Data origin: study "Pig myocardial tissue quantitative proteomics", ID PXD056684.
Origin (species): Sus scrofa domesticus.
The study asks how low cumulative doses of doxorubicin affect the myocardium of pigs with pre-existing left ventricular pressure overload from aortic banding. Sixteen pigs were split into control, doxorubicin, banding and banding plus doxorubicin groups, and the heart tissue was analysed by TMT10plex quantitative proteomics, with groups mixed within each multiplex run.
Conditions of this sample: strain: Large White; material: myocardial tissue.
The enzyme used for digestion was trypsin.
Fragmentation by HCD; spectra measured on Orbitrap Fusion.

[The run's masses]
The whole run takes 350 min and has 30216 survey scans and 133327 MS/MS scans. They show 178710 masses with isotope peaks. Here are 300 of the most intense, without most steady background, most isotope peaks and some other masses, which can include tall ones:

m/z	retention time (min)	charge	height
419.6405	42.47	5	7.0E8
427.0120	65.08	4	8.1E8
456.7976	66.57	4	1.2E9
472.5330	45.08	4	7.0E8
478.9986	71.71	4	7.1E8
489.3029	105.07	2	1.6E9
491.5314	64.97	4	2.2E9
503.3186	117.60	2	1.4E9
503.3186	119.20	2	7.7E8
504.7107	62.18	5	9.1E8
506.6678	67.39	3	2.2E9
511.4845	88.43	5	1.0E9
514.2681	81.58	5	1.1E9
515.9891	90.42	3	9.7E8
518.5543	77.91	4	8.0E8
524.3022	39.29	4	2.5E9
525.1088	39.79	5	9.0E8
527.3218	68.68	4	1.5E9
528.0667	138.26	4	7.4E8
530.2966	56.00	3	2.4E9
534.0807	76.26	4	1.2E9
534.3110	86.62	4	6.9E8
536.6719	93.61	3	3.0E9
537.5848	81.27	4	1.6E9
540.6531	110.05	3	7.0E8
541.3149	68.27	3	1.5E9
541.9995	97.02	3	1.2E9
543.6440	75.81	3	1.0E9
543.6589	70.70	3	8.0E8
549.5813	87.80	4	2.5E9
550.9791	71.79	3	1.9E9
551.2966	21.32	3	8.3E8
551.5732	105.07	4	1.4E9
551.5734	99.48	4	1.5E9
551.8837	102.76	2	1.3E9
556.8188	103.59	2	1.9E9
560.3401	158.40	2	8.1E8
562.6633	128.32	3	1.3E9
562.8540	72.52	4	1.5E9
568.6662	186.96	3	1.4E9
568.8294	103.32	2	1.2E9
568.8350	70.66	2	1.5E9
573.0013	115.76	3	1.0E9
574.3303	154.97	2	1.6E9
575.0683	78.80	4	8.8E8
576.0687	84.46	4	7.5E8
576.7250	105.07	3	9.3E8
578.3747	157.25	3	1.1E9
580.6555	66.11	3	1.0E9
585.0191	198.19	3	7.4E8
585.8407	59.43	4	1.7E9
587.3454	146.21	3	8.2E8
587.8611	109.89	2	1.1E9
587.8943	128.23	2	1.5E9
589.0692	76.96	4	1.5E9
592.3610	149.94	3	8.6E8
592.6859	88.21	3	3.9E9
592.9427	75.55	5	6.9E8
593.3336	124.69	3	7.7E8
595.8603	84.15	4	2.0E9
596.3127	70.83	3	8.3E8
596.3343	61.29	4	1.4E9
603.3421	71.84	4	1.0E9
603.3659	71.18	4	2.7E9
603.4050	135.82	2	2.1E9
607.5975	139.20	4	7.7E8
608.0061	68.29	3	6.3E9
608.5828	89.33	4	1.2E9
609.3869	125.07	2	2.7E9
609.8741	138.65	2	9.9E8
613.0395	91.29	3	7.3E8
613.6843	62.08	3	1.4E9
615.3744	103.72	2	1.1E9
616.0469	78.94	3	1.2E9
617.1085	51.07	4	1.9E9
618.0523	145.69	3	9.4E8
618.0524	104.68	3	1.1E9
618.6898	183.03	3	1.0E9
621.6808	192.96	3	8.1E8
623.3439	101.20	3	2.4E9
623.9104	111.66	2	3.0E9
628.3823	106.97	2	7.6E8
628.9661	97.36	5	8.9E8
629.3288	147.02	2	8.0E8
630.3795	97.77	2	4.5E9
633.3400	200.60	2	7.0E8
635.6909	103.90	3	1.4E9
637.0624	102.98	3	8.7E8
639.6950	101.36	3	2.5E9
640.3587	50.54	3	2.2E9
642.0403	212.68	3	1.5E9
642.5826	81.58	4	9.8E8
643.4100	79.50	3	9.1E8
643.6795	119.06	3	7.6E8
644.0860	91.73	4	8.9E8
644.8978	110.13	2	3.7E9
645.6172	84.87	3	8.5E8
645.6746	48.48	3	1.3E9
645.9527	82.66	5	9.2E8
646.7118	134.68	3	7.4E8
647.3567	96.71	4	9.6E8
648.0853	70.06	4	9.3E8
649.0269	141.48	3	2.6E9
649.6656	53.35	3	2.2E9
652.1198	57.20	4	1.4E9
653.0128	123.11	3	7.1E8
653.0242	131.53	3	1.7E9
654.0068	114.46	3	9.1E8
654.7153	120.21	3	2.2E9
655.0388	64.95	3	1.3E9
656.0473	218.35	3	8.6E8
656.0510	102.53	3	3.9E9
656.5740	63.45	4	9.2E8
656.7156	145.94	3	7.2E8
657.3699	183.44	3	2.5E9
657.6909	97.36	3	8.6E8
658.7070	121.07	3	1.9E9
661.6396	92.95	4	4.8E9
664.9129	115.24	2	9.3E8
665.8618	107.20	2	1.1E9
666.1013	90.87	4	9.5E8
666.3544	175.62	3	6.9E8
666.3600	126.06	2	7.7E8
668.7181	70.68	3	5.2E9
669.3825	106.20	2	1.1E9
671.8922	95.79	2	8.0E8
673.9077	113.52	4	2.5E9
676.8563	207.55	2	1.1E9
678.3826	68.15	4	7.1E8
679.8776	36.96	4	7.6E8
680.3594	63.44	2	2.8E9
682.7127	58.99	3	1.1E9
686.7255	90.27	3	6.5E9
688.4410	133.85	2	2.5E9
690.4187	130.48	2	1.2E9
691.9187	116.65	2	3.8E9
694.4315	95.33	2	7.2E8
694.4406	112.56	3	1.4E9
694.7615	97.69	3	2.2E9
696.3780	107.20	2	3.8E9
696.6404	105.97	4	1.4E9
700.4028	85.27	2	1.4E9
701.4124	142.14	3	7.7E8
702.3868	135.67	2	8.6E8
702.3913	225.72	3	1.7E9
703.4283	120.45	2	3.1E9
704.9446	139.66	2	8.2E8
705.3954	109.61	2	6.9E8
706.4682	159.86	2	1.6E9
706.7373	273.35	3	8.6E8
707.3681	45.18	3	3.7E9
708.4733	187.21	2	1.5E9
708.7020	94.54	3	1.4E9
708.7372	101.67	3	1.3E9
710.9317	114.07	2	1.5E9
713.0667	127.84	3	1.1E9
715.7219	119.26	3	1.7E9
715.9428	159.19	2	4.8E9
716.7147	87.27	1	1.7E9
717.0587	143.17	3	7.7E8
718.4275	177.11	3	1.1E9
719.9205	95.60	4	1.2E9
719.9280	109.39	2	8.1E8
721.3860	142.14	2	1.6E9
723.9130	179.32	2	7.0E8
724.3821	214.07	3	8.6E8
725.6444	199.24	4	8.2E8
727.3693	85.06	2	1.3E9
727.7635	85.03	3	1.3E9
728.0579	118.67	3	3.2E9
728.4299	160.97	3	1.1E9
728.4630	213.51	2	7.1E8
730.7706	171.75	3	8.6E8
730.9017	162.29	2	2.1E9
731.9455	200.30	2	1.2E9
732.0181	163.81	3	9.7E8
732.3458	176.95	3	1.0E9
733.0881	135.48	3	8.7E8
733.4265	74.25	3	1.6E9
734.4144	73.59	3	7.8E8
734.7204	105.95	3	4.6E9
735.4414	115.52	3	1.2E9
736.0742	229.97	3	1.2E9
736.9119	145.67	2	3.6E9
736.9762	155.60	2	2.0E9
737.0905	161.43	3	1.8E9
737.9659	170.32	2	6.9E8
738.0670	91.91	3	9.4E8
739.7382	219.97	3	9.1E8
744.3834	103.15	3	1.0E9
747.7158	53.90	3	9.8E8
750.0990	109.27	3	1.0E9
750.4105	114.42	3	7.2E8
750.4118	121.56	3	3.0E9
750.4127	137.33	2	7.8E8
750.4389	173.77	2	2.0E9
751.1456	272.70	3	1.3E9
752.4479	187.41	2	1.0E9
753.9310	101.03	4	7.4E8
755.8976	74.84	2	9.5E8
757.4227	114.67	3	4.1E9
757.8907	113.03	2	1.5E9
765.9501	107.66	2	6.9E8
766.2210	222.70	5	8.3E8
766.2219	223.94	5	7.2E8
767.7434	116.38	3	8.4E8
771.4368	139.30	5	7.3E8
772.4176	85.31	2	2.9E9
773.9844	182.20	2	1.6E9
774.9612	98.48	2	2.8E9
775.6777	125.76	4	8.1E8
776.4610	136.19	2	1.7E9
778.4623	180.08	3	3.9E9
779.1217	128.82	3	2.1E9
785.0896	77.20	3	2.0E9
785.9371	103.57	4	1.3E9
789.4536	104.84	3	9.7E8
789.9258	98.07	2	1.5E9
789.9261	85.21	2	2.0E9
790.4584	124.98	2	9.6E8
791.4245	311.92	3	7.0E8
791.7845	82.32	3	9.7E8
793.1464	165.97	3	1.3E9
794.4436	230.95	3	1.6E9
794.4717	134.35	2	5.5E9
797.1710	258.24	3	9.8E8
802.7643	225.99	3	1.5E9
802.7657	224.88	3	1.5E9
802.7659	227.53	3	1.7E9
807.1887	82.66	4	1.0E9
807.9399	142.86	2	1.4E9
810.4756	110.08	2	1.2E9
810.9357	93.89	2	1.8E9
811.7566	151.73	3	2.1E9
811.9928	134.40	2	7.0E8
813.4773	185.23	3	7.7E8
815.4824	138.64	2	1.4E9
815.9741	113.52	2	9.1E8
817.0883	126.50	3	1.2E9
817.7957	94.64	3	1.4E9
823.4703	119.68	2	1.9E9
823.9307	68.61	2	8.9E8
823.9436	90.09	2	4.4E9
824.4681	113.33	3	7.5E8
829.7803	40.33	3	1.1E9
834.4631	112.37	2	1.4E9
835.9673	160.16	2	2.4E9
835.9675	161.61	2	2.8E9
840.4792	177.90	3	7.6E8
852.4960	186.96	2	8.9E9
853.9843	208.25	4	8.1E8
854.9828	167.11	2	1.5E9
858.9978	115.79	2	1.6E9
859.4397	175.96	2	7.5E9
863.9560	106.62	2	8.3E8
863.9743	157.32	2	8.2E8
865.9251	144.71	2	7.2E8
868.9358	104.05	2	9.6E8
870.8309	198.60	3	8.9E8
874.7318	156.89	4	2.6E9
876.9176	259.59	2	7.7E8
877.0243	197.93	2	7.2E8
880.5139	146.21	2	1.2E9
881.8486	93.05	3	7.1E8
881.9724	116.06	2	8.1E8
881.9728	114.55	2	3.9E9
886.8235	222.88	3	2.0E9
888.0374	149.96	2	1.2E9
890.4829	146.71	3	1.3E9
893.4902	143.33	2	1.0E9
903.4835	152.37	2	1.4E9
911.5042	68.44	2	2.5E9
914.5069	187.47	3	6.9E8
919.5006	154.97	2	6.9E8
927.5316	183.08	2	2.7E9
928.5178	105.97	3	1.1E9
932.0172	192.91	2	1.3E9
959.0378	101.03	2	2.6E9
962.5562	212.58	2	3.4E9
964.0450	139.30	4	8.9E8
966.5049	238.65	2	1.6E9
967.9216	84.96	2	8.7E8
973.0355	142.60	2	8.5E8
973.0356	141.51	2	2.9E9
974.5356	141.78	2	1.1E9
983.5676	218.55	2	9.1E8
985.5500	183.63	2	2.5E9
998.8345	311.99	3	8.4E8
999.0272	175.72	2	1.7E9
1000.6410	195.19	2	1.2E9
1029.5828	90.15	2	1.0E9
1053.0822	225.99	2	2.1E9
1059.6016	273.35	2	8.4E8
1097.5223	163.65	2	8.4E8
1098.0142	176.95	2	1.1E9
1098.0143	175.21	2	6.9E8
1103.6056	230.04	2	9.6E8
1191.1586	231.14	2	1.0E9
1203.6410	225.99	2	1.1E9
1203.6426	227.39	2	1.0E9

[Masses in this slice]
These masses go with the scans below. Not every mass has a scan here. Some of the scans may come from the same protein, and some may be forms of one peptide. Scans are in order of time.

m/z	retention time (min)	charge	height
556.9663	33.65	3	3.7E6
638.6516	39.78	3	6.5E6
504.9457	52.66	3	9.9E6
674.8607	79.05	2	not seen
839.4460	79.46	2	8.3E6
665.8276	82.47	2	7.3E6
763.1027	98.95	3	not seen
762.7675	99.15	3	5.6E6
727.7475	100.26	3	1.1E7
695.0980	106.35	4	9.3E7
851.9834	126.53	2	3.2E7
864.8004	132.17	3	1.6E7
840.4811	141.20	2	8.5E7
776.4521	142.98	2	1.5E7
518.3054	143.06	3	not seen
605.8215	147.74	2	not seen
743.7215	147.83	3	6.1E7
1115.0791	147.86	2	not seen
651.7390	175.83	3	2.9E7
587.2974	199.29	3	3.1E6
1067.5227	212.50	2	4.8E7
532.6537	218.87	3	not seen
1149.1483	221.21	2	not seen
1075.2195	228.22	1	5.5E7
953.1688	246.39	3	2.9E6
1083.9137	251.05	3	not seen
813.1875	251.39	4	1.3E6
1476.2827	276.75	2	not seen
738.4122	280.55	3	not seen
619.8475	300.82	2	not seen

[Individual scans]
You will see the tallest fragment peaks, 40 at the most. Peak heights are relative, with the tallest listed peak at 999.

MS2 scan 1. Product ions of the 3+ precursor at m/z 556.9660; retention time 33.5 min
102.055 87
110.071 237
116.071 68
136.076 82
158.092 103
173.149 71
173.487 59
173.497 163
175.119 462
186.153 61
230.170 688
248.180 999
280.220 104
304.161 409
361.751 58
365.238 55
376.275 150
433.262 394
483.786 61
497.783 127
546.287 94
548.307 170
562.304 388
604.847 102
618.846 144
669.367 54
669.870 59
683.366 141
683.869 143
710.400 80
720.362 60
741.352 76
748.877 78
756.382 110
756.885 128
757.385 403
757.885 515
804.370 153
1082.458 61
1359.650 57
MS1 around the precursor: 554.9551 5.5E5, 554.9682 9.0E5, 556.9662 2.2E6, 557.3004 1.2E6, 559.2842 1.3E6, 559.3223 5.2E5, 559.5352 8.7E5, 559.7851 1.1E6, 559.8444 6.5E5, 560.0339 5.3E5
Putative IDs:
  (tmt)-K(tmt)YDEELEER	confident
Labelled peaks:
  102.055 Imm-E
  136.076 Imm-Y
  158.092 y1-NH3
  175.119 y1
  230.170 tag ion
  304.161 y2
  433.262 b3++
  497.783 b4++
  546.287 y4
  562.304 b5++
  618.846 b6++
  683.366 b7++
  683.869 b7++ M+1
  804.370 y6
  1082.458 y8

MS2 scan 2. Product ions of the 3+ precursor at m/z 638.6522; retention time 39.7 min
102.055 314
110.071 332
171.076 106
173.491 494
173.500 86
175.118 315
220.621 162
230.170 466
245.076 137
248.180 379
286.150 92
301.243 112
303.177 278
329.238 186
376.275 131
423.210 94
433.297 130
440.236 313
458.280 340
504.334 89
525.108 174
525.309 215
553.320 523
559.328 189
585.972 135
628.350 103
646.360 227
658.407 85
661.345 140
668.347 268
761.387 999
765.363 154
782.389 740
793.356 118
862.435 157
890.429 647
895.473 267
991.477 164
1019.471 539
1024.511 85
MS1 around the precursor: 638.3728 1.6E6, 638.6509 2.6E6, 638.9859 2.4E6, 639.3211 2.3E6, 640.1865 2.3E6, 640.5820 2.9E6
Putative IDs:
  (tmt)-VETSDEEINDLHQR	confident
Labelled peaks:
  102.055 Imm-E
  110.071 Imm-H
  175.118 y1
  220.621 y3++
  230.170 tag ion
  245.076 internal-DE
  286.150 y2-NH3
  301.243 a1
  303.177 y2
  329.238 b1
  423.210 y3-NH3
  440.236 y3
  458.280 b2
  553.320 y4
  559.328 b3
  628.350 b4-H2O
  646.360 b4
  668.347 y5
  761.387 b5
  765.363 y6-NH3
  782.389 y6
  793.356 y13++
  862.435 a6
  890.429 b6
  895.473 y7
  991.477 a7
  1019.471 b7
  1024.511 y8

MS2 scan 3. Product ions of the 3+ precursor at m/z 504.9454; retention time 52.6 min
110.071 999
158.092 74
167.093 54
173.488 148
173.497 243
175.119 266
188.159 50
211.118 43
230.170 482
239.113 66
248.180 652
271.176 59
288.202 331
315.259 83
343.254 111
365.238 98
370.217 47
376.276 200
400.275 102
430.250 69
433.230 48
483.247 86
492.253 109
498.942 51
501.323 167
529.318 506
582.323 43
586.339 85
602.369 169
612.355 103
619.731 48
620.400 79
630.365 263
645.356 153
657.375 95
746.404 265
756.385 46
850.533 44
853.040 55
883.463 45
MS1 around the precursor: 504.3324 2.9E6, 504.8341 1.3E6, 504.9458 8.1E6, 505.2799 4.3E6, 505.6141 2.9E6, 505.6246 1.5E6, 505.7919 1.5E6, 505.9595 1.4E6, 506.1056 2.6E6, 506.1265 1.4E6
Putative IDs:
  (tmt)-IGETHTDIELR	confident
Labelled peaks:
  110.071 Imm-H
  158.092 y1-NH3
  175.119 y1
  211.118 internal-TH-CO
  230.170 tag ion
  239.113 internal-TH
  271.176 y2-NH3
  288.202 y2
  315.259 a1
  343.254 b1
  400.275 b2
  433.230 y7-H2O++
  483.247 b7-H2O++
  492.253 b7++
  498.942 precursor-H2O+++
  501.323 a3
  529.318 b3
  602.369 a4
  612.355 b4-H2O
  630.365 b4
  645.356 y5
  746.404 y6
  883.463 y7

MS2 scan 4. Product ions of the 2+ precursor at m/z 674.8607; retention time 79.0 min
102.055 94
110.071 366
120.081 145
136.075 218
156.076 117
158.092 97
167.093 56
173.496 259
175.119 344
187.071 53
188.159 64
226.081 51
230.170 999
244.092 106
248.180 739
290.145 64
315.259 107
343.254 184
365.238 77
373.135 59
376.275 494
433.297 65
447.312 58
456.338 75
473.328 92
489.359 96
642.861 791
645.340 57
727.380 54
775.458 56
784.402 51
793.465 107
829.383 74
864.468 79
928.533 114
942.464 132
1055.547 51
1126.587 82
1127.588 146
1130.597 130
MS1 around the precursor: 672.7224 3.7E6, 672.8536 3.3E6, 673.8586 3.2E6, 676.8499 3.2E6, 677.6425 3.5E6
Putative IDs:
  (tmt)-LISYSYM(ox)AR	confident
Labelled peaks:
  136.075 Imm-Y
  158.092 y1-NH3
  175.119 y1
  230.170 tag ion
  315.259 a1
  343.254 b1
  456.338 b2
  642.861 precursor-CH4SO++
  775.458 b5-H2O
  793.465 b5
  829.383 y7-CH4SO
  942.464 y8-CH4SO

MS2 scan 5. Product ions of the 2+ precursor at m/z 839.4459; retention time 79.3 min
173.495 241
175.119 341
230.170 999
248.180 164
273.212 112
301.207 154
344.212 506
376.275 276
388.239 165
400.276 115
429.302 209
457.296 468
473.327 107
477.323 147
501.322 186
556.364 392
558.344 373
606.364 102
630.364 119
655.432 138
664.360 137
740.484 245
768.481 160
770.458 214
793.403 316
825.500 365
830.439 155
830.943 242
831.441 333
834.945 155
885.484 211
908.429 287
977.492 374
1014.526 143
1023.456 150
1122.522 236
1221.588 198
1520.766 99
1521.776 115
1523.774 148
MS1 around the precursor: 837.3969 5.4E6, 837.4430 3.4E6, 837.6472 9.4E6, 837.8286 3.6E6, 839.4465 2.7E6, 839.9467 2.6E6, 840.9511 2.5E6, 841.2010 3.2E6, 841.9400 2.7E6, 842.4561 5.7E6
Putative IDs:
  (tmt)-NLVVDDETTSSLR	confident
Labelled peaks:
  175.119 y1
  230.170 tag ion
  344.212 b1
  429.302 a2
  457.296 b2
  556.364 b3
  655.432 b4
  664.360 y6
  770.458 b5
  793.403 y7
  830.439 precursor-H2O++
  830.943 precursor-H2O++ M+1
  831.441 precursor-H2O++ M+2
  885.484 b6
  908.429 y8
  1014.526 b7
  1023.456 y9
  1122.522 y10
  1221.588 y11

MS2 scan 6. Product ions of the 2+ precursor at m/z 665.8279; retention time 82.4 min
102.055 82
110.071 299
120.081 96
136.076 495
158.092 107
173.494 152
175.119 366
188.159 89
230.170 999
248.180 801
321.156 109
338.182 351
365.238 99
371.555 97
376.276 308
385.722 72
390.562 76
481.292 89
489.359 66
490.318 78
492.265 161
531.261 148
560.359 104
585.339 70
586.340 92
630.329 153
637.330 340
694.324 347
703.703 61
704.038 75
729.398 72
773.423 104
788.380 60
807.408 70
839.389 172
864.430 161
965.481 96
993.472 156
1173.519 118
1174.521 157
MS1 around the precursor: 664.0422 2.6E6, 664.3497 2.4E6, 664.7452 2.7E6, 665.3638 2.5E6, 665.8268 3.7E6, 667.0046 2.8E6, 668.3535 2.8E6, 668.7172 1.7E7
Putative IDs:
  (tmt)-FDSDLGEYR	confident
Labelled peaks:
  102.055 Imm-E
  120.081 Imm-F
  136.076 Imm-Y
  158.092 y1-NH3
  175.119 y1
  230.170 tag ion
  321.156 y2-NH3
  338.182 y2
  492.265 b2
  637.330 y5
  694.324 b4
  807.408 b5
  839.389 y7
  864.430 b6
  965.481 a7
  993.472 b7

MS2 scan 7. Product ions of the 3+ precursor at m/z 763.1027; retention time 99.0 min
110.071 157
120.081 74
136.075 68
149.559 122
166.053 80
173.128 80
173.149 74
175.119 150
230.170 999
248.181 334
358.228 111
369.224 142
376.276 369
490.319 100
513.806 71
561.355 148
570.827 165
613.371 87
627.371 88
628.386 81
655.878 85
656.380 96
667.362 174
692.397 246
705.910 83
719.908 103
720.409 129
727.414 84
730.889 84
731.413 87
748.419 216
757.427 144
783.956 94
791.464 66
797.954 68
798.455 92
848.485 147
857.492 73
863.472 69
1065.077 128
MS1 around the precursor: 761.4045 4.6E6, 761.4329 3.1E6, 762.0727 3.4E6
Putative IDs:
  (tmt)-FYK(tmt)ENLGQGVMANK(tmt) picked at isotope +1	confident
Labelled peaks:
  120.081 Imm-F
  136.075 Imm-Y
  230.170 tag ion
  376.276 y1
  490.319 y2
  513.806 b4++
  561.355 y3
  570.827 b5++
  627.371 b6++
  655.878 b7++
  656.380 b7++ M+1
  692.397 y4
  719.908 b8++
  720.409 b8++ M+1
  748.419 b9++
  791.464 y5
  797.954 b10++
  798.455 b10++ M+1
  848.485 y6
  863.472 b11++

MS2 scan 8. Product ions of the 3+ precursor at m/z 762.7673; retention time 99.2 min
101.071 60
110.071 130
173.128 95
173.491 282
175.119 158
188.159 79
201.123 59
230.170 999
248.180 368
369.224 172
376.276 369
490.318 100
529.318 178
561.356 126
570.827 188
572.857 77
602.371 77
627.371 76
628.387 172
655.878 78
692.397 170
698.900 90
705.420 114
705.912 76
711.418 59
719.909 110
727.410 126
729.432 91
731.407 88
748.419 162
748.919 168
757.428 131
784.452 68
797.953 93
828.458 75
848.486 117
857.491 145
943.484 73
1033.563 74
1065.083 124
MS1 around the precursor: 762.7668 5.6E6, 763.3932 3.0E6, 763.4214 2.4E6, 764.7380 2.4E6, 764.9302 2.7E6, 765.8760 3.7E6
Putative IDs:
  (tmt)-FYK(tmt)ENLGQGVMANK(tmt)	confident
Labelled peaks:
  101.071 Imm-Q
  230.170 tag ion
  376.276 y1
  490.318 y2
  561.356 y3
  570.827 b5++
  627.371 b6++
  655.878 b7++
  692.397 y4
  719.909 b8++
  748.419 b9++
  748.919 b9++ M+1
  797.953 b10++
  848.486 y6
  1033.563 y8

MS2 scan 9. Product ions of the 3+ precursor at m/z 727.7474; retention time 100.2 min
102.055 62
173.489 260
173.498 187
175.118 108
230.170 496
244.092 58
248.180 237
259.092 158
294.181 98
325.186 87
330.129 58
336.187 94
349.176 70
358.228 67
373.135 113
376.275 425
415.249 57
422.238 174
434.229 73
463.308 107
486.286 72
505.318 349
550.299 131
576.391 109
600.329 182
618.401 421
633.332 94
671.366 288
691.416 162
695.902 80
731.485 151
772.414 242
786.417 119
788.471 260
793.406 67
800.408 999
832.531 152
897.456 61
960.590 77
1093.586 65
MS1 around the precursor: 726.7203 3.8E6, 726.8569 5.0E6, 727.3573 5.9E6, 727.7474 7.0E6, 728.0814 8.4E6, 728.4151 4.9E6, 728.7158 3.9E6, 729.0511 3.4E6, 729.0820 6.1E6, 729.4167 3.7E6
Putative IDs:
  (tmt)-QGANAEPPVQQTLLEK(tmt)	confident
Labelled peaks:
  102.055 Imm-E
  230.170 tag ion
  294.181 internal-PPV
  325.186 internal-PVQ
  358.228 b1
  376.275 y1
  415.249 b2
  422.238 internal-PPVQ
  486.286 b3
  505.318 y2
  550.299 internal-PPVQQ
  600.329 b4
  618.401 y3
  671.366 b5
  691.416 y10++
  731.485 y4
  772.414 a6
  800.408 b6
  832.531 y5
  897.456 b7
  960.590 y6
  1093.586 b9

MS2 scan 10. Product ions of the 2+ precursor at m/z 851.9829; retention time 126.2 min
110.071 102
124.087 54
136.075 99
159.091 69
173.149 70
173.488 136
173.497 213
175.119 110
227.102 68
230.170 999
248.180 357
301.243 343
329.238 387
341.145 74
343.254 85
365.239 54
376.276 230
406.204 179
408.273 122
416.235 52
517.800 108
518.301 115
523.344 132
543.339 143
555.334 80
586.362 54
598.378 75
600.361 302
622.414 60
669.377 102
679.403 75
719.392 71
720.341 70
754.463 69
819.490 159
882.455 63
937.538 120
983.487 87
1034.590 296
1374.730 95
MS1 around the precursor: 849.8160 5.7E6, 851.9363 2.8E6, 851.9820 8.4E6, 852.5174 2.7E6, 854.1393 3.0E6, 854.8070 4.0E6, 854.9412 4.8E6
Putative IDs:
  (tmt)-VPENPPSMVFK(tmt)	confident
Labelled peaks:
  230.170 tag ion
  301.243 a1
  329.238 b1
  341.145 internal-PEN
  376.276 y1
  517.800 y7++
  518.301 y7++ M+1
  523.344 y2
  555.334 b3
  622.414 y3
  669.377 b4
  937.538 y6
  1034.590 y7
  1374.730 y10

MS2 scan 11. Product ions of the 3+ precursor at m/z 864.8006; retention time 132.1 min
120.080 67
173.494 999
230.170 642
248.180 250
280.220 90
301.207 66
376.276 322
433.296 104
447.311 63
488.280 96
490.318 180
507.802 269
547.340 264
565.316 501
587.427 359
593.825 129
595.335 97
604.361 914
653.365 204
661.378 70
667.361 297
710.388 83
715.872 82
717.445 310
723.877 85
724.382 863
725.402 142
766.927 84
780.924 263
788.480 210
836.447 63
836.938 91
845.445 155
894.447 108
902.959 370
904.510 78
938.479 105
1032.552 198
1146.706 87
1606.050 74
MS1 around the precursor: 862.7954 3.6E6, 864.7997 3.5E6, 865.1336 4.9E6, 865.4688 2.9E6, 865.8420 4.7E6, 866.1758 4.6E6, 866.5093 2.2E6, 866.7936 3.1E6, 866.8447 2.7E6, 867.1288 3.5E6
Putative IDs:
  (tmt)-K(tmt)PNTDDGFNLEDALGGGGK(tmt)	confident
Labelled peaks:
  120.080 Imm-F
  230.170 tag ion
  376.276 y1
  433.296 y2
  490.318 y3
  507.802 b5++
  547.340 y4
  565.316 b6++
  587.427 b1
  593.825 b7++
  604.361 y5
  667.361 b8++
  715.872 b9-NH3++
  717.445 y6
  723.877 y13-NH3++
  724.382 b9++
  780.924 b10++
  788.480 y7
  836.447 b11-H2O++
  836.938 b11-NH3++
  845.445 b11++
  894.447 b12-NH3++
  902.959 b12++
  938.479 b13++
  1032.552 y9

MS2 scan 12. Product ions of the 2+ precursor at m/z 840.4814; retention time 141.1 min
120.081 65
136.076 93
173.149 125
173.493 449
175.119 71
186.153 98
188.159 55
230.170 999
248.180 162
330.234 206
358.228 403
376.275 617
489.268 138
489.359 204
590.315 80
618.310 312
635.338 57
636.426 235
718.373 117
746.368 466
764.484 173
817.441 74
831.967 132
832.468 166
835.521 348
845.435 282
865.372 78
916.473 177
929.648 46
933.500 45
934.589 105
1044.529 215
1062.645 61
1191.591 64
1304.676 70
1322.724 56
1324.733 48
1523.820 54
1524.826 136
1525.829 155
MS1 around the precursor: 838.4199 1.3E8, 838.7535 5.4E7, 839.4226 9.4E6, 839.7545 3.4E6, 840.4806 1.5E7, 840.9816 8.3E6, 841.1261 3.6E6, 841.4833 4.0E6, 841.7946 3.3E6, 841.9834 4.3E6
Putative IDs:
  (tmt)-QMEQVAQFLK(tmt)	confident
Labelled peaks:
  120.081 Imm-F
  230.170 tag ion
  330.234 a1
  358.228 b1
  376.275 y1
  489.268 b2
  489.359 y2
  590.315 a3
  618.310 b3
  636.426 y3
  718.373 a4
  746.368 b4
  764.484 y4
  817.441 a5
  831.967 precursor-NH3++
  832.468 precursor-NH3++ M+1
  835.521 y5
  845.435 b5
  916.473 b6
  934.589 y6
  1044.529 b7
  1062.645 y7
  1191.591 b8
  1304.676 b9
  1322.724 y9

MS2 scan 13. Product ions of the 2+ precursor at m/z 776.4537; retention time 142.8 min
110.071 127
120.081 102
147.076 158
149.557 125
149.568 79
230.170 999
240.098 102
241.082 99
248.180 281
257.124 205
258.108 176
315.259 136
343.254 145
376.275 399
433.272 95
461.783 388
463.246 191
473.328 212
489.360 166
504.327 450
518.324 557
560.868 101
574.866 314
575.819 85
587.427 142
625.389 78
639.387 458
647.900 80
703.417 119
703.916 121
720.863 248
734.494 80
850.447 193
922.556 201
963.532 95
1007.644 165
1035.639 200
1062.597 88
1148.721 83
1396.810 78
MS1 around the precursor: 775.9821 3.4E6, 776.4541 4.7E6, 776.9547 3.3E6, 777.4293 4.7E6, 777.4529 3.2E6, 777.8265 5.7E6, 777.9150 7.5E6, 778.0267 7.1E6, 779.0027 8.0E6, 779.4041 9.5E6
Putative IDs:
  (tmt)-K(tmt)FMGLLEQQ	confident
Labelled peaks:
  120.081 Imm-F
  147.076 y1
  230.170 tag ion
  257.124 y2-H2O
  258.108 y2-NH3
  461.783 b4++
  518.324 b5++
  574.866 b6++
  587.427 b1
  639.387 b7++
  703.417 b8++
  703.916 b8++ M+1
  734.494 b2
  922.556 b4
  1007.644 a5
  1035.639 b5
  1148.721 b6

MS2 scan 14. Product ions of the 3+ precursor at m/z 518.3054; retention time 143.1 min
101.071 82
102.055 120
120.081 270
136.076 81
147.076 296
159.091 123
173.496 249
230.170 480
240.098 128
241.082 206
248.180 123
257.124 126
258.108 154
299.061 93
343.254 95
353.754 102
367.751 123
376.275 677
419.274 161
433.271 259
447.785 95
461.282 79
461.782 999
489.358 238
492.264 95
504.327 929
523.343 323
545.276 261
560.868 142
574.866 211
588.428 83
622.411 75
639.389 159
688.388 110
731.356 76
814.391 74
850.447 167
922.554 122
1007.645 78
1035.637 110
Putative IDs:
  (tmt)-K(tmt)FMGLLEQQ picked at isotope +1	confident
Labelled peaks:
  101.071 Imm-Q
  102.055 Imm-E
  120.081 Imm-F
  147.076 y1
  230.170 tag ion
  257.124 y2-H2O
  258.108 y2-NH3
  367.751 b2++
  433.271 b3++
  461.782 b4++
  574.866 b6++
  639.389 b7++
  922.554 b4
  1007.645 a5
  1035.637 b5

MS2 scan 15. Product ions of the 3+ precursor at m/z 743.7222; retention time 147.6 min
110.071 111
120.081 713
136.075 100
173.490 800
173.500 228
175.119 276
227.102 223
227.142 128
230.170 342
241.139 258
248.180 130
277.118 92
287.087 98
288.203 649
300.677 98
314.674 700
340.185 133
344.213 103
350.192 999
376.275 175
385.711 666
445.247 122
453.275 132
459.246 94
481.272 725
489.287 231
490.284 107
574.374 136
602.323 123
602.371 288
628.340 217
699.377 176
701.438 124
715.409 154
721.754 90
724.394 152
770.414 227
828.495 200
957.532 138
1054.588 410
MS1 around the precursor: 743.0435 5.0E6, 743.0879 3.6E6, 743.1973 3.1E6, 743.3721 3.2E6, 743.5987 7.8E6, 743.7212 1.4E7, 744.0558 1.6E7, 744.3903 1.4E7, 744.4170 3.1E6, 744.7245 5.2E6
Putative IDs:
  (tmt)-GGHFAAFEEPELLAQDIR	confident
Labelled peaks:
  110.071 Imm-H
  120.081 Imm-F
  175.119 y1
  227.102 internal-EP
  230.170 tag ion
  241.139 b3++
  277.118 internal-FE
  288.203 y2
  314.674 b4++
  340.185 internal-PEL
  344.213 b2
  350.192 b5++
  385.711 b6++
  453.275 a3
  459.246 b7++
  481.272 b3
  602.323 y5
  628.340 b4
  699.377 b5
  715.409 y6
  770.414 b6
  828.495 y7
  957.532 y8
  1054.588 y9

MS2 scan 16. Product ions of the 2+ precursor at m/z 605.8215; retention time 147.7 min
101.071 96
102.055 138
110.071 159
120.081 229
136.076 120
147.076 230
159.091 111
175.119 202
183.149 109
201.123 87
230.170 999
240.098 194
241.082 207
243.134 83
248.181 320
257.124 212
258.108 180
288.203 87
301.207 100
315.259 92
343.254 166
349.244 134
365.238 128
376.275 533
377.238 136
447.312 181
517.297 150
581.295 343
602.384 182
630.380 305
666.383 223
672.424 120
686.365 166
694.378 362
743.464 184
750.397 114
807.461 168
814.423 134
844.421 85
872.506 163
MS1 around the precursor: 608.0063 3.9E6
Compared with scan 13, this peptide measures about 341.26 Da lighter. Shared peaks include scan 13's y1. Moved by the same mass: that scan's b4 to 581.295 (b3 here), b5 to 694.378 (b4 here), b6 to 807.461 (b5 here).
Putative IDs:
  (tmt)-FM(ox)GLLEQQ	confident
Labelled peaks:
  101.071 Imm-Q
  102.055 Imm-E
  120.081 Imm-F
  147.076 y1
  230.170 tag ion
  257.124 y2-H2O
  258.108 y2-NH3
  349.244 a1
  377.238 b1
  517.297 b3-CH4SO
  581.295 b3
  630.380 b4-CH4SO
  666.383 a4
  694.378 b4
  743.464 b5-CH4SO
  807.461 b5
  872.506 b6-CH4SO

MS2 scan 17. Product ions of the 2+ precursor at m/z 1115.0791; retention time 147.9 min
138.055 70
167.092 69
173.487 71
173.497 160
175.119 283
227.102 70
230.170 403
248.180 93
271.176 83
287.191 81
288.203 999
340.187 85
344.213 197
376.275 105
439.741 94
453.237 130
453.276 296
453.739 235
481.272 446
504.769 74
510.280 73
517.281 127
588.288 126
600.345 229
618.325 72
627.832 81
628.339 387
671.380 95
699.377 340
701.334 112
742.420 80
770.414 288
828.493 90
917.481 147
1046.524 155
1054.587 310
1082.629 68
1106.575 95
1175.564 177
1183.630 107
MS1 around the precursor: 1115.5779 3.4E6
Same neutral mass as scan 15, in a different charge state and at about the same time. The peaks in common include scan 15's b3, b4, b5, b6, y1, y2, y7 and y9.
Putative IDs:
  (tmt)-GGHFAAFEEPELLAQDIR	confident
Labelled peaks:
  175.119 y1
  227.102 internal-EP
  230.170 tag ion
  271.176 y2-NH3
  287.191 b1
  288.203 y2
  340.187 internal-PEL
  344.213 b2
  453.276 a3
  481.272 b3
  588.288 b9++
  600.345 a4
  628.339 b4
  671.380 a5
  699.377 b5
  701.334 b11++
  742.420 a6
  770.414 b6
  828.493 y7
  917.481 b7
  1046.524 b8
  1054.587 y9
  1175.564 b9
  1183.630 y10

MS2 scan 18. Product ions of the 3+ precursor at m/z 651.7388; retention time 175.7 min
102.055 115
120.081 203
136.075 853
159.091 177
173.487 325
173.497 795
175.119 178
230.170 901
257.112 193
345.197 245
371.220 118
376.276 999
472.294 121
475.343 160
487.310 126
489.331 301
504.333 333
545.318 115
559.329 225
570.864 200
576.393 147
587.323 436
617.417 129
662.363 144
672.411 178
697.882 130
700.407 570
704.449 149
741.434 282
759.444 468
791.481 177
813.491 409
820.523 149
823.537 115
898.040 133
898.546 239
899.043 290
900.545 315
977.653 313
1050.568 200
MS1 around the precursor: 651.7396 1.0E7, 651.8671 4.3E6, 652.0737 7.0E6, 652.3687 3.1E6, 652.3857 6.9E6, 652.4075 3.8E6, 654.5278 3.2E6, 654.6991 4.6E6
Putative IDs:
  (tmt)-DLELLYPFK(tmt)K(tmt)	confident
Labelled peaks:
  102.055 Imm-E
  120.081 Imm-F
  136.075 Imm-Y
  230.170 tag ion
  345.197 b1
  376.276 y1
  489.331 y4++
  559.329 a3
  570.864 y5++
  587.323 b3
  672.411 a4
  700.407 b4
  813.491 b5
  977.653 y4

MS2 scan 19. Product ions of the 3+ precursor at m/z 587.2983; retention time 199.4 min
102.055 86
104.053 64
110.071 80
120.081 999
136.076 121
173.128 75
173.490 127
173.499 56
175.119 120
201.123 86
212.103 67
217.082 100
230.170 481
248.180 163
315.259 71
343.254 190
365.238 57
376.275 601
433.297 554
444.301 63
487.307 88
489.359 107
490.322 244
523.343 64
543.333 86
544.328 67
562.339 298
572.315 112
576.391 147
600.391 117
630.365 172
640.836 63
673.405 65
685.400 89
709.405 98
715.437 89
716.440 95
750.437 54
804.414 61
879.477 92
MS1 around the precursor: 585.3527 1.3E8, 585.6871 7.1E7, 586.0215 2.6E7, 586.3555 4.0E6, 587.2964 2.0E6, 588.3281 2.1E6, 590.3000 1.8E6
Putative IDs:
  TDMFQTVDLFEGK(tmt)	fairly confident
Labelled peaks:
  102.055 Imm-E
  104.053 Imm-M
  120.081 Imm-F
  173.128 internal-TV-CO
  201.123 internal-TV
  217.082 b2
  230.170 tag ion
  376.275 y1
  433.297 y2
  544.328 y3-H2O
  562.339 y3
  709.405 y4

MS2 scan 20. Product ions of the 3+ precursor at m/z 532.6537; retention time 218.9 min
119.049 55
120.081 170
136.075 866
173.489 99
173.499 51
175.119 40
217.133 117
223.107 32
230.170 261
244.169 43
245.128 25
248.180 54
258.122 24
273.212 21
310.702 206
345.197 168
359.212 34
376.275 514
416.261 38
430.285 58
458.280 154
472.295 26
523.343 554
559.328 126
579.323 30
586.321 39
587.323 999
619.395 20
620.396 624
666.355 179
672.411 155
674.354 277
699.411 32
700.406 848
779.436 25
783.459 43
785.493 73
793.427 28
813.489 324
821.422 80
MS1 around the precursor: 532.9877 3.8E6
Compared with scan 18, this peptide measures about 357.26 Da lighter. The peaks in common include scan 18's b1, b3, b4, b5 and y1. Moved by the same mass, divided by the ion's charge: that scan's y4 to 620.396 (y3 here), y4++ to 310.702 (y3++ here).
Putative IDs:
  (tmt)-DLELLYPFK(tmt)	confident
Labelled peaks:
  120.081 Imm-F
  136.075 Imm-Y
  217.133 internal-PF-CO
  230.170 tag ion
  245.128 internal-PF
  310.702 y3++
  345.197 b1
  376.275 y1
  430.285 a2
  458.280 b2
  523.343 y2
  559.328 a3
  587.323 b3
  620.396 y3
  672.411 a4
  700.406 b4
  783.459 y4
  785.493 a5
  813.489 b5

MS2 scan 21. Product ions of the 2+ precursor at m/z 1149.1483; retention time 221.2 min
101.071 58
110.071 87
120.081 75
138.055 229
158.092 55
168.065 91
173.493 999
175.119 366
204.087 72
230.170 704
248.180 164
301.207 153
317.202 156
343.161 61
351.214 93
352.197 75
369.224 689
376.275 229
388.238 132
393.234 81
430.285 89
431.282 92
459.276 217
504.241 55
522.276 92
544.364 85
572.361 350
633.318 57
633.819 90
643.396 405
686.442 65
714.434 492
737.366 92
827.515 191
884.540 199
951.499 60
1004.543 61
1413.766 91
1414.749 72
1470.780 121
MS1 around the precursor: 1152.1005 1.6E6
Putative IDs:
  (tmt)-ASALAAIGPPTELLTSEVTAR	fairly confident
Labelled peaks:
  158.092 y1-NH3
  175.119 y1
  230.170 tag ion
  301.207 b1
  388.238 b2
  431.282 a3
  459.276 b3
  544.364 a4
  572.361 b4
  643.396 b5
  686.442 a6
  714.434 b6
  827.515 b7
  884.540 b8
  1413.766 y13
  1470.780 y14

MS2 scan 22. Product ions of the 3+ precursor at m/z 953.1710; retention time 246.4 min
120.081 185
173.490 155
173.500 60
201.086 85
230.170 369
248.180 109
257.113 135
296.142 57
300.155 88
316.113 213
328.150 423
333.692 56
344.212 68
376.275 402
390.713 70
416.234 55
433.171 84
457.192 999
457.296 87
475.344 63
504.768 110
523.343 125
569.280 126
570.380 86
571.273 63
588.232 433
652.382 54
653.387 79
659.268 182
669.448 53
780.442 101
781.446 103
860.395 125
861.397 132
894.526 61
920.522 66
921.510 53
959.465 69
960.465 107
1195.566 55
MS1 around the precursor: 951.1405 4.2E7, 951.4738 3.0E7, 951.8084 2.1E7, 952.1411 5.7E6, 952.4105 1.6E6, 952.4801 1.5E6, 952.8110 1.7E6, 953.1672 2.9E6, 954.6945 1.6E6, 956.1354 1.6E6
Putative IDs:
  (tmt)-LTPPLEDSRFHYGFNSNYLK(tmt) picked at isotope +1	doubtful
  (tmt)-LTPPLEDSRFHYGFN(deam)SNYLK(tmt)	doubtful
  (tmt)-LTPPLEDSRFHYGFNSN(deam)YLK(tmt)	doubtful
A deamidated peptide is hard to tell from a heavier isotope of the unmodified one.
Labelled peaks (first sequence):
  120.081 Imm-F
  230.170 tag ion
  376.275 y1
  523.343 b3-H2O

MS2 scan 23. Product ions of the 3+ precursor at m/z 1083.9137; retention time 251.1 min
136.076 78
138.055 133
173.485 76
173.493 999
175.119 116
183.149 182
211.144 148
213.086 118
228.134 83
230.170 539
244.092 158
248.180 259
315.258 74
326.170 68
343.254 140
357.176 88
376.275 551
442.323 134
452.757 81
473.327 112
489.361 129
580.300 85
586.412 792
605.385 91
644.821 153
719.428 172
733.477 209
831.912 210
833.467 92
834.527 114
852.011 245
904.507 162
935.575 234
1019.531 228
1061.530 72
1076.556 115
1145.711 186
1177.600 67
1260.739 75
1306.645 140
Putative IDs:
  (tmt)-IVYNNADGTEINEVEVDPITTFPLK(tmt)	confident
Labelled peaks:
  136.076 Imm-Y
  183.149 internal-PI-CO
  211.144 internal-PI
  213.086 internal-DP
  228.134 internal-IN
  230.170 tag ion
  244.092 internal-NE
  315.258 a1
  326.170 internal-DPI
  343.254 b1
  357.176 internal-EIN
  376.275 y1
  442.323 b2
  489.361 y2
  586.412 y3
  605.385 b3
  719.428 b4
  733.477 y4
  833.467 b5
  834.527 y5
  904.507 b6
  935.575 y6
  1019.531 b7
  1076.556 b8
  1145.711 y8
  1177.600 b9
  1260.739 y9
  1306.645 b10

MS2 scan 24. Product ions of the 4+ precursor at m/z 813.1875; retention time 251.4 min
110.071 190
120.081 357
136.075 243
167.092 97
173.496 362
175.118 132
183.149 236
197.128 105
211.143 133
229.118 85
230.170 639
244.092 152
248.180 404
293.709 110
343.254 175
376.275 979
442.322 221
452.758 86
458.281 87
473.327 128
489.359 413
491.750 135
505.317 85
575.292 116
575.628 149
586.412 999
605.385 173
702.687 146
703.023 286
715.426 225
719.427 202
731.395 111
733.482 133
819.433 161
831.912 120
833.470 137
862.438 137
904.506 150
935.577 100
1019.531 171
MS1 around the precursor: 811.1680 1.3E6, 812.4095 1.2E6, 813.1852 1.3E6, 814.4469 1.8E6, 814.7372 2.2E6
Same neutral mass as scan 23, at another charge and at about the same time. Shared peaks include scan 23's b5, b6, b7, y1, y2, y3, y4 and y6.
Putative IDs:
  (tmt)-IVYNNADGTEINEVEVDPITTFPLK(tmt)	confident
Labelled peaks:
  120.081 Imm-F
  136.075 Imm-Y
  183.149 internal-PI-CO
  211.143 internal-PI
  229.118 internal-EV
  230.170 tag ion
  244.092 internal-NE
  293.709 y3++
  343.254 b1
  376.275 y1
  442.322 b2
  489.359 y2
  586.412 y3
  605.385 b3
  719.427 b4
  733.482 y4
  833.470 b5
  904.506 b6
  935.577 y6
  1019.531 b7

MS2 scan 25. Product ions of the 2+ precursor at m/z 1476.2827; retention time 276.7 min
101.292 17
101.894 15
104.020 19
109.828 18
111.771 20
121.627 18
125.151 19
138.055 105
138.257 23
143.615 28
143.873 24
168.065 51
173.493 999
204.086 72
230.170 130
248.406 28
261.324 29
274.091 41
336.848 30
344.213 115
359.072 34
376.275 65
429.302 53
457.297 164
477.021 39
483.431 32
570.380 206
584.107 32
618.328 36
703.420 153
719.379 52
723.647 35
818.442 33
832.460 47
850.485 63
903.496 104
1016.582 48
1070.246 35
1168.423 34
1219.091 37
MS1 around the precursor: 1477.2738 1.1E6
Putative IDs:
  (tmt)-GTETTLALPIASDLELYDVTENSLR picked at isotope +1	fairly confident
  (tmt)-NIIPFDQMTIEDLNEVFPETK(tmt)	doubtful
Different peptides fit this precursor.
Labelled peaks (first sequence):
  230.170 tag ion
  618.328 b4
  719.379 b5
  818.442 y7
  832.460 b6
  903.496 b7
  1016.582 b8

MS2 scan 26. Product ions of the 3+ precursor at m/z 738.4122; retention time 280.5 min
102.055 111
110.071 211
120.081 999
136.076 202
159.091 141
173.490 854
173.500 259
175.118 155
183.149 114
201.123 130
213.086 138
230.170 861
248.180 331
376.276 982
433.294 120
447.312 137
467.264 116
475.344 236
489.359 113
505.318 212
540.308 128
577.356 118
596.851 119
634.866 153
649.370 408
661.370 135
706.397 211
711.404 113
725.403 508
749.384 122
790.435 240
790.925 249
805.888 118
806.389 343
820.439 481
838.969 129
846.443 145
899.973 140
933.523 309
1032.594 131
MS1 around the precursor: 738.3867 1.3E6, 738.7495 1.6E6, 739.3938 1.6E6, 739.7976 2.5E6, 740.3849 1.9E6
Putative IDs:
  (tmt)-SFLENLVTAFNVGSEK(tmt)	confident
Labelled peaks:
  102.055 Imm-E
  120.081 Imm-F
  230.170 tag ion
  376.276 y1
  505.318 y2
  577.356 b3
  649.370 y4
  706.397 b4
  820.439 b5
  933.523 b6
  1032.594 b7

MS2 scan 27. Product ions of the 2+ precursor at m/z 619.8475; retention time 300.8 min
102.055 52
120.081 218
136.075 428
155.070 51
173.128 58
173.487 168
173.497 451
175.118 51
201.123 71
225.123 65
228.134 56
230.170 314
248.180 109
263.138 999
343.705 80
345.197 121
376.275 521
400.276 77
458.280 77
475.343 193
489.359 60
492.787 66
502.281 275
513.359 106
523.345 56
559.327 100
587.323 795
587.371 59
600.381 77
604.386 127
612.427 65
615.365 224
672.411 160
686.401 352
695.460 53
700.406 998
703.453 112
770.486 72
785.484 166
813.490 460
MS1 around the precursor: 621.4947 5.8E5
Compared with scan 20, this peptide measures about 357.26 Da lighter. The peaks in common include scan 20's b1, b2, b3, b4 and b5. Moved by the same mass: that scan's y3 to 263.138 (y2 here).
Putative IDs:
  (tmt)-DLELLYPF	confident
Labelled peaks:
  102.055 Imm-E
  120.081 Imm-F
  136.075 Imm-Y
  230.170 tag ion
  263.138 y2
  345.197 b1
  458.280 b2
  559.327 a3
  587.323 b3
  672.411 a4
  700.406 b4
  813.490 b5

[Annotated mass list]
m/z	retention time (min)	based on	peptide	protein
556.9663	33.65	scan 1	(tmt)-K(tmt)YDEELEER	TAGLN
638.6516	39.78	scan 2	(tmt)-VETSDEEINDLHQR	EPHX1
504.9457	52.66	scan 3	(tmt)-IGETHTDIELR	Collagen alpha-1(XIV) chain (A0A480LFD9)
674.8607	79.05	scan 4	(tmt)-LISYSYM(ox)AR	EPHX1
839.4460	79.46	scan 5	(tmt)-NLVVDDETTSSLR	Collagen alpha-1(XIV) chain (A0A480LFD9)
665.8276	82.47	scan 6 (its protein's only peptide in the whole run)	(tmt)-FDSDLGEYR	Ig-like domain-containing protein (A0A8D1TKS4) (rests on one peptide)
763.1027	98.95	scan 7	(tmt)-FYK(tmt)ENLGQGVMANK(tmt) picked at isotope +1	EPHX1
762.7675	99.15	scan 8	(tmt)-FYK(tmt)ENLGQGVMANK(tmt)	EPHX1
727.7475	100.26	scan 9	(tmt)-QGANAEPPVQQTLLEK(tmt)	CD99 molecule (Xg blood group) (A0A4X1TX07)
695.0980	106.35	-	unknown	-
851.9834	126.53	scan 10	(tmt)-VPENPPSMVFK(tmt)	TAGLN
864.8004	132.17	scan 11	(tmt)-K(tmt)PNTDDGFNLEDALGGGGK(tmt)	CD99 molecule (Xg blood group) (A0A4X1TX07)
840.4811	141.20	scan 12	(tmt)-QMEQVAQFLK(tmt)	TAGLN
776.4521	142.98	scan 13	(tmt)-K(tmt)FMGLLEQQ	EPHX1
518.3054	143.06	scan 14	(tmt)-K(tmt)FMGLLEQQ picked at isotope +1	EPHX1
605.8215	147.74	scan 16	(tmt)-FM(ox)GLLEQQ	EPHX1
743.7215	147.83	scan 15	(tmt)-GGHFAAFEEPELLAQDIR	EPHX1
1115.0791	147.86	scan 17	(tmt)-GGHFAAFEEPELLAQDIR	EPHX1
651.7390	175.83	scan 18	(tmt)-DLELLYPFK(tmt)K(tmt)	EPHX1
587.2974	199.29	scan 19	TDMFQTVDLFEGK(tmt)	TAGLN
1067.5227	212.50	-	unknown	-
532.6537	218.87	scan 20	(tmt)-DLELLYPFK(tmt)	EPHX1
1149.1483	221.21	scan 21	(tmt)-ASALAAIGPPTELLTSEVTAR	Collagen alpha-1(XIV) chain (A0A480LFD9)
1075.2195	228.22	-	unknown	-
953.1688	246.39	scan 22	(tmt)-LTPPLEDSRFHYGFNSNYLK(tmt) picked at isotope +1 (only a guess)	EPHX1, if the peptide is right
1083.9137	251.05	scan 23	(tmt)-IVYNNADGTEINEVEVDPITTFPLK(tmt)	Collagen alpha-1(XIV) chain (A0A480LFD9)
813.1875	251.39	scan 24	(tmt)-IVYNNADGTEINEVEVDPITTFPLK(tmt)	Collagen alpha-1(XIV) chain (A0A480LFD9)
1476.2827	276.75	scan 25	(tmt)-GTETTLALPIASDLELYDVTENSLR picked at isotope +1	Collagen alpha-1(XIV) chain (A0A480LFD9)
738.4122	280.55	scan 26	(tmt)-SFLENLVTAFNVGSEK(tmt)	Collagen alpha-1(XIV) chain (A0A480LFD9)
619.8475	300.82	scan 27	(tmt)-DLELLYPF	EPHX1

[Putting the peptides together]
- Scans 1, 10, 12 and 19: 4 peptides of Transgelin (TAGLN, A0A8D0K2G7). These scans cover residues 59-67, 117-137 and 147-159 of its 239 residues.
- Scans 2, 4, 7, 8, 13, 14, 15, 16, 17, 18, 20 and 27: 9 peptides of Epoxide hydrolase 1 (EPHX1, P79381). These scans cover residues 53-66, 278-287, 372-385 and 419-454 of its 454 residues. Scan 22 may belong here too.
- Scans 3, 5, 21, 23, 24, 25 and 26: 6 peptides of Collagen alpha-1(XIV) chain (A0A480LFD9). These scans cover residues 198-213, 366-386, 455-479, 511-521, 586-610 and 759-771 of its 1799 residues.
- Scans 9 and 11: 2 peptides of CD99 molecule (Xg blood group) (A0A4X1TX07). These scans cover residues 84-102 and 235-250 of its 250 residues.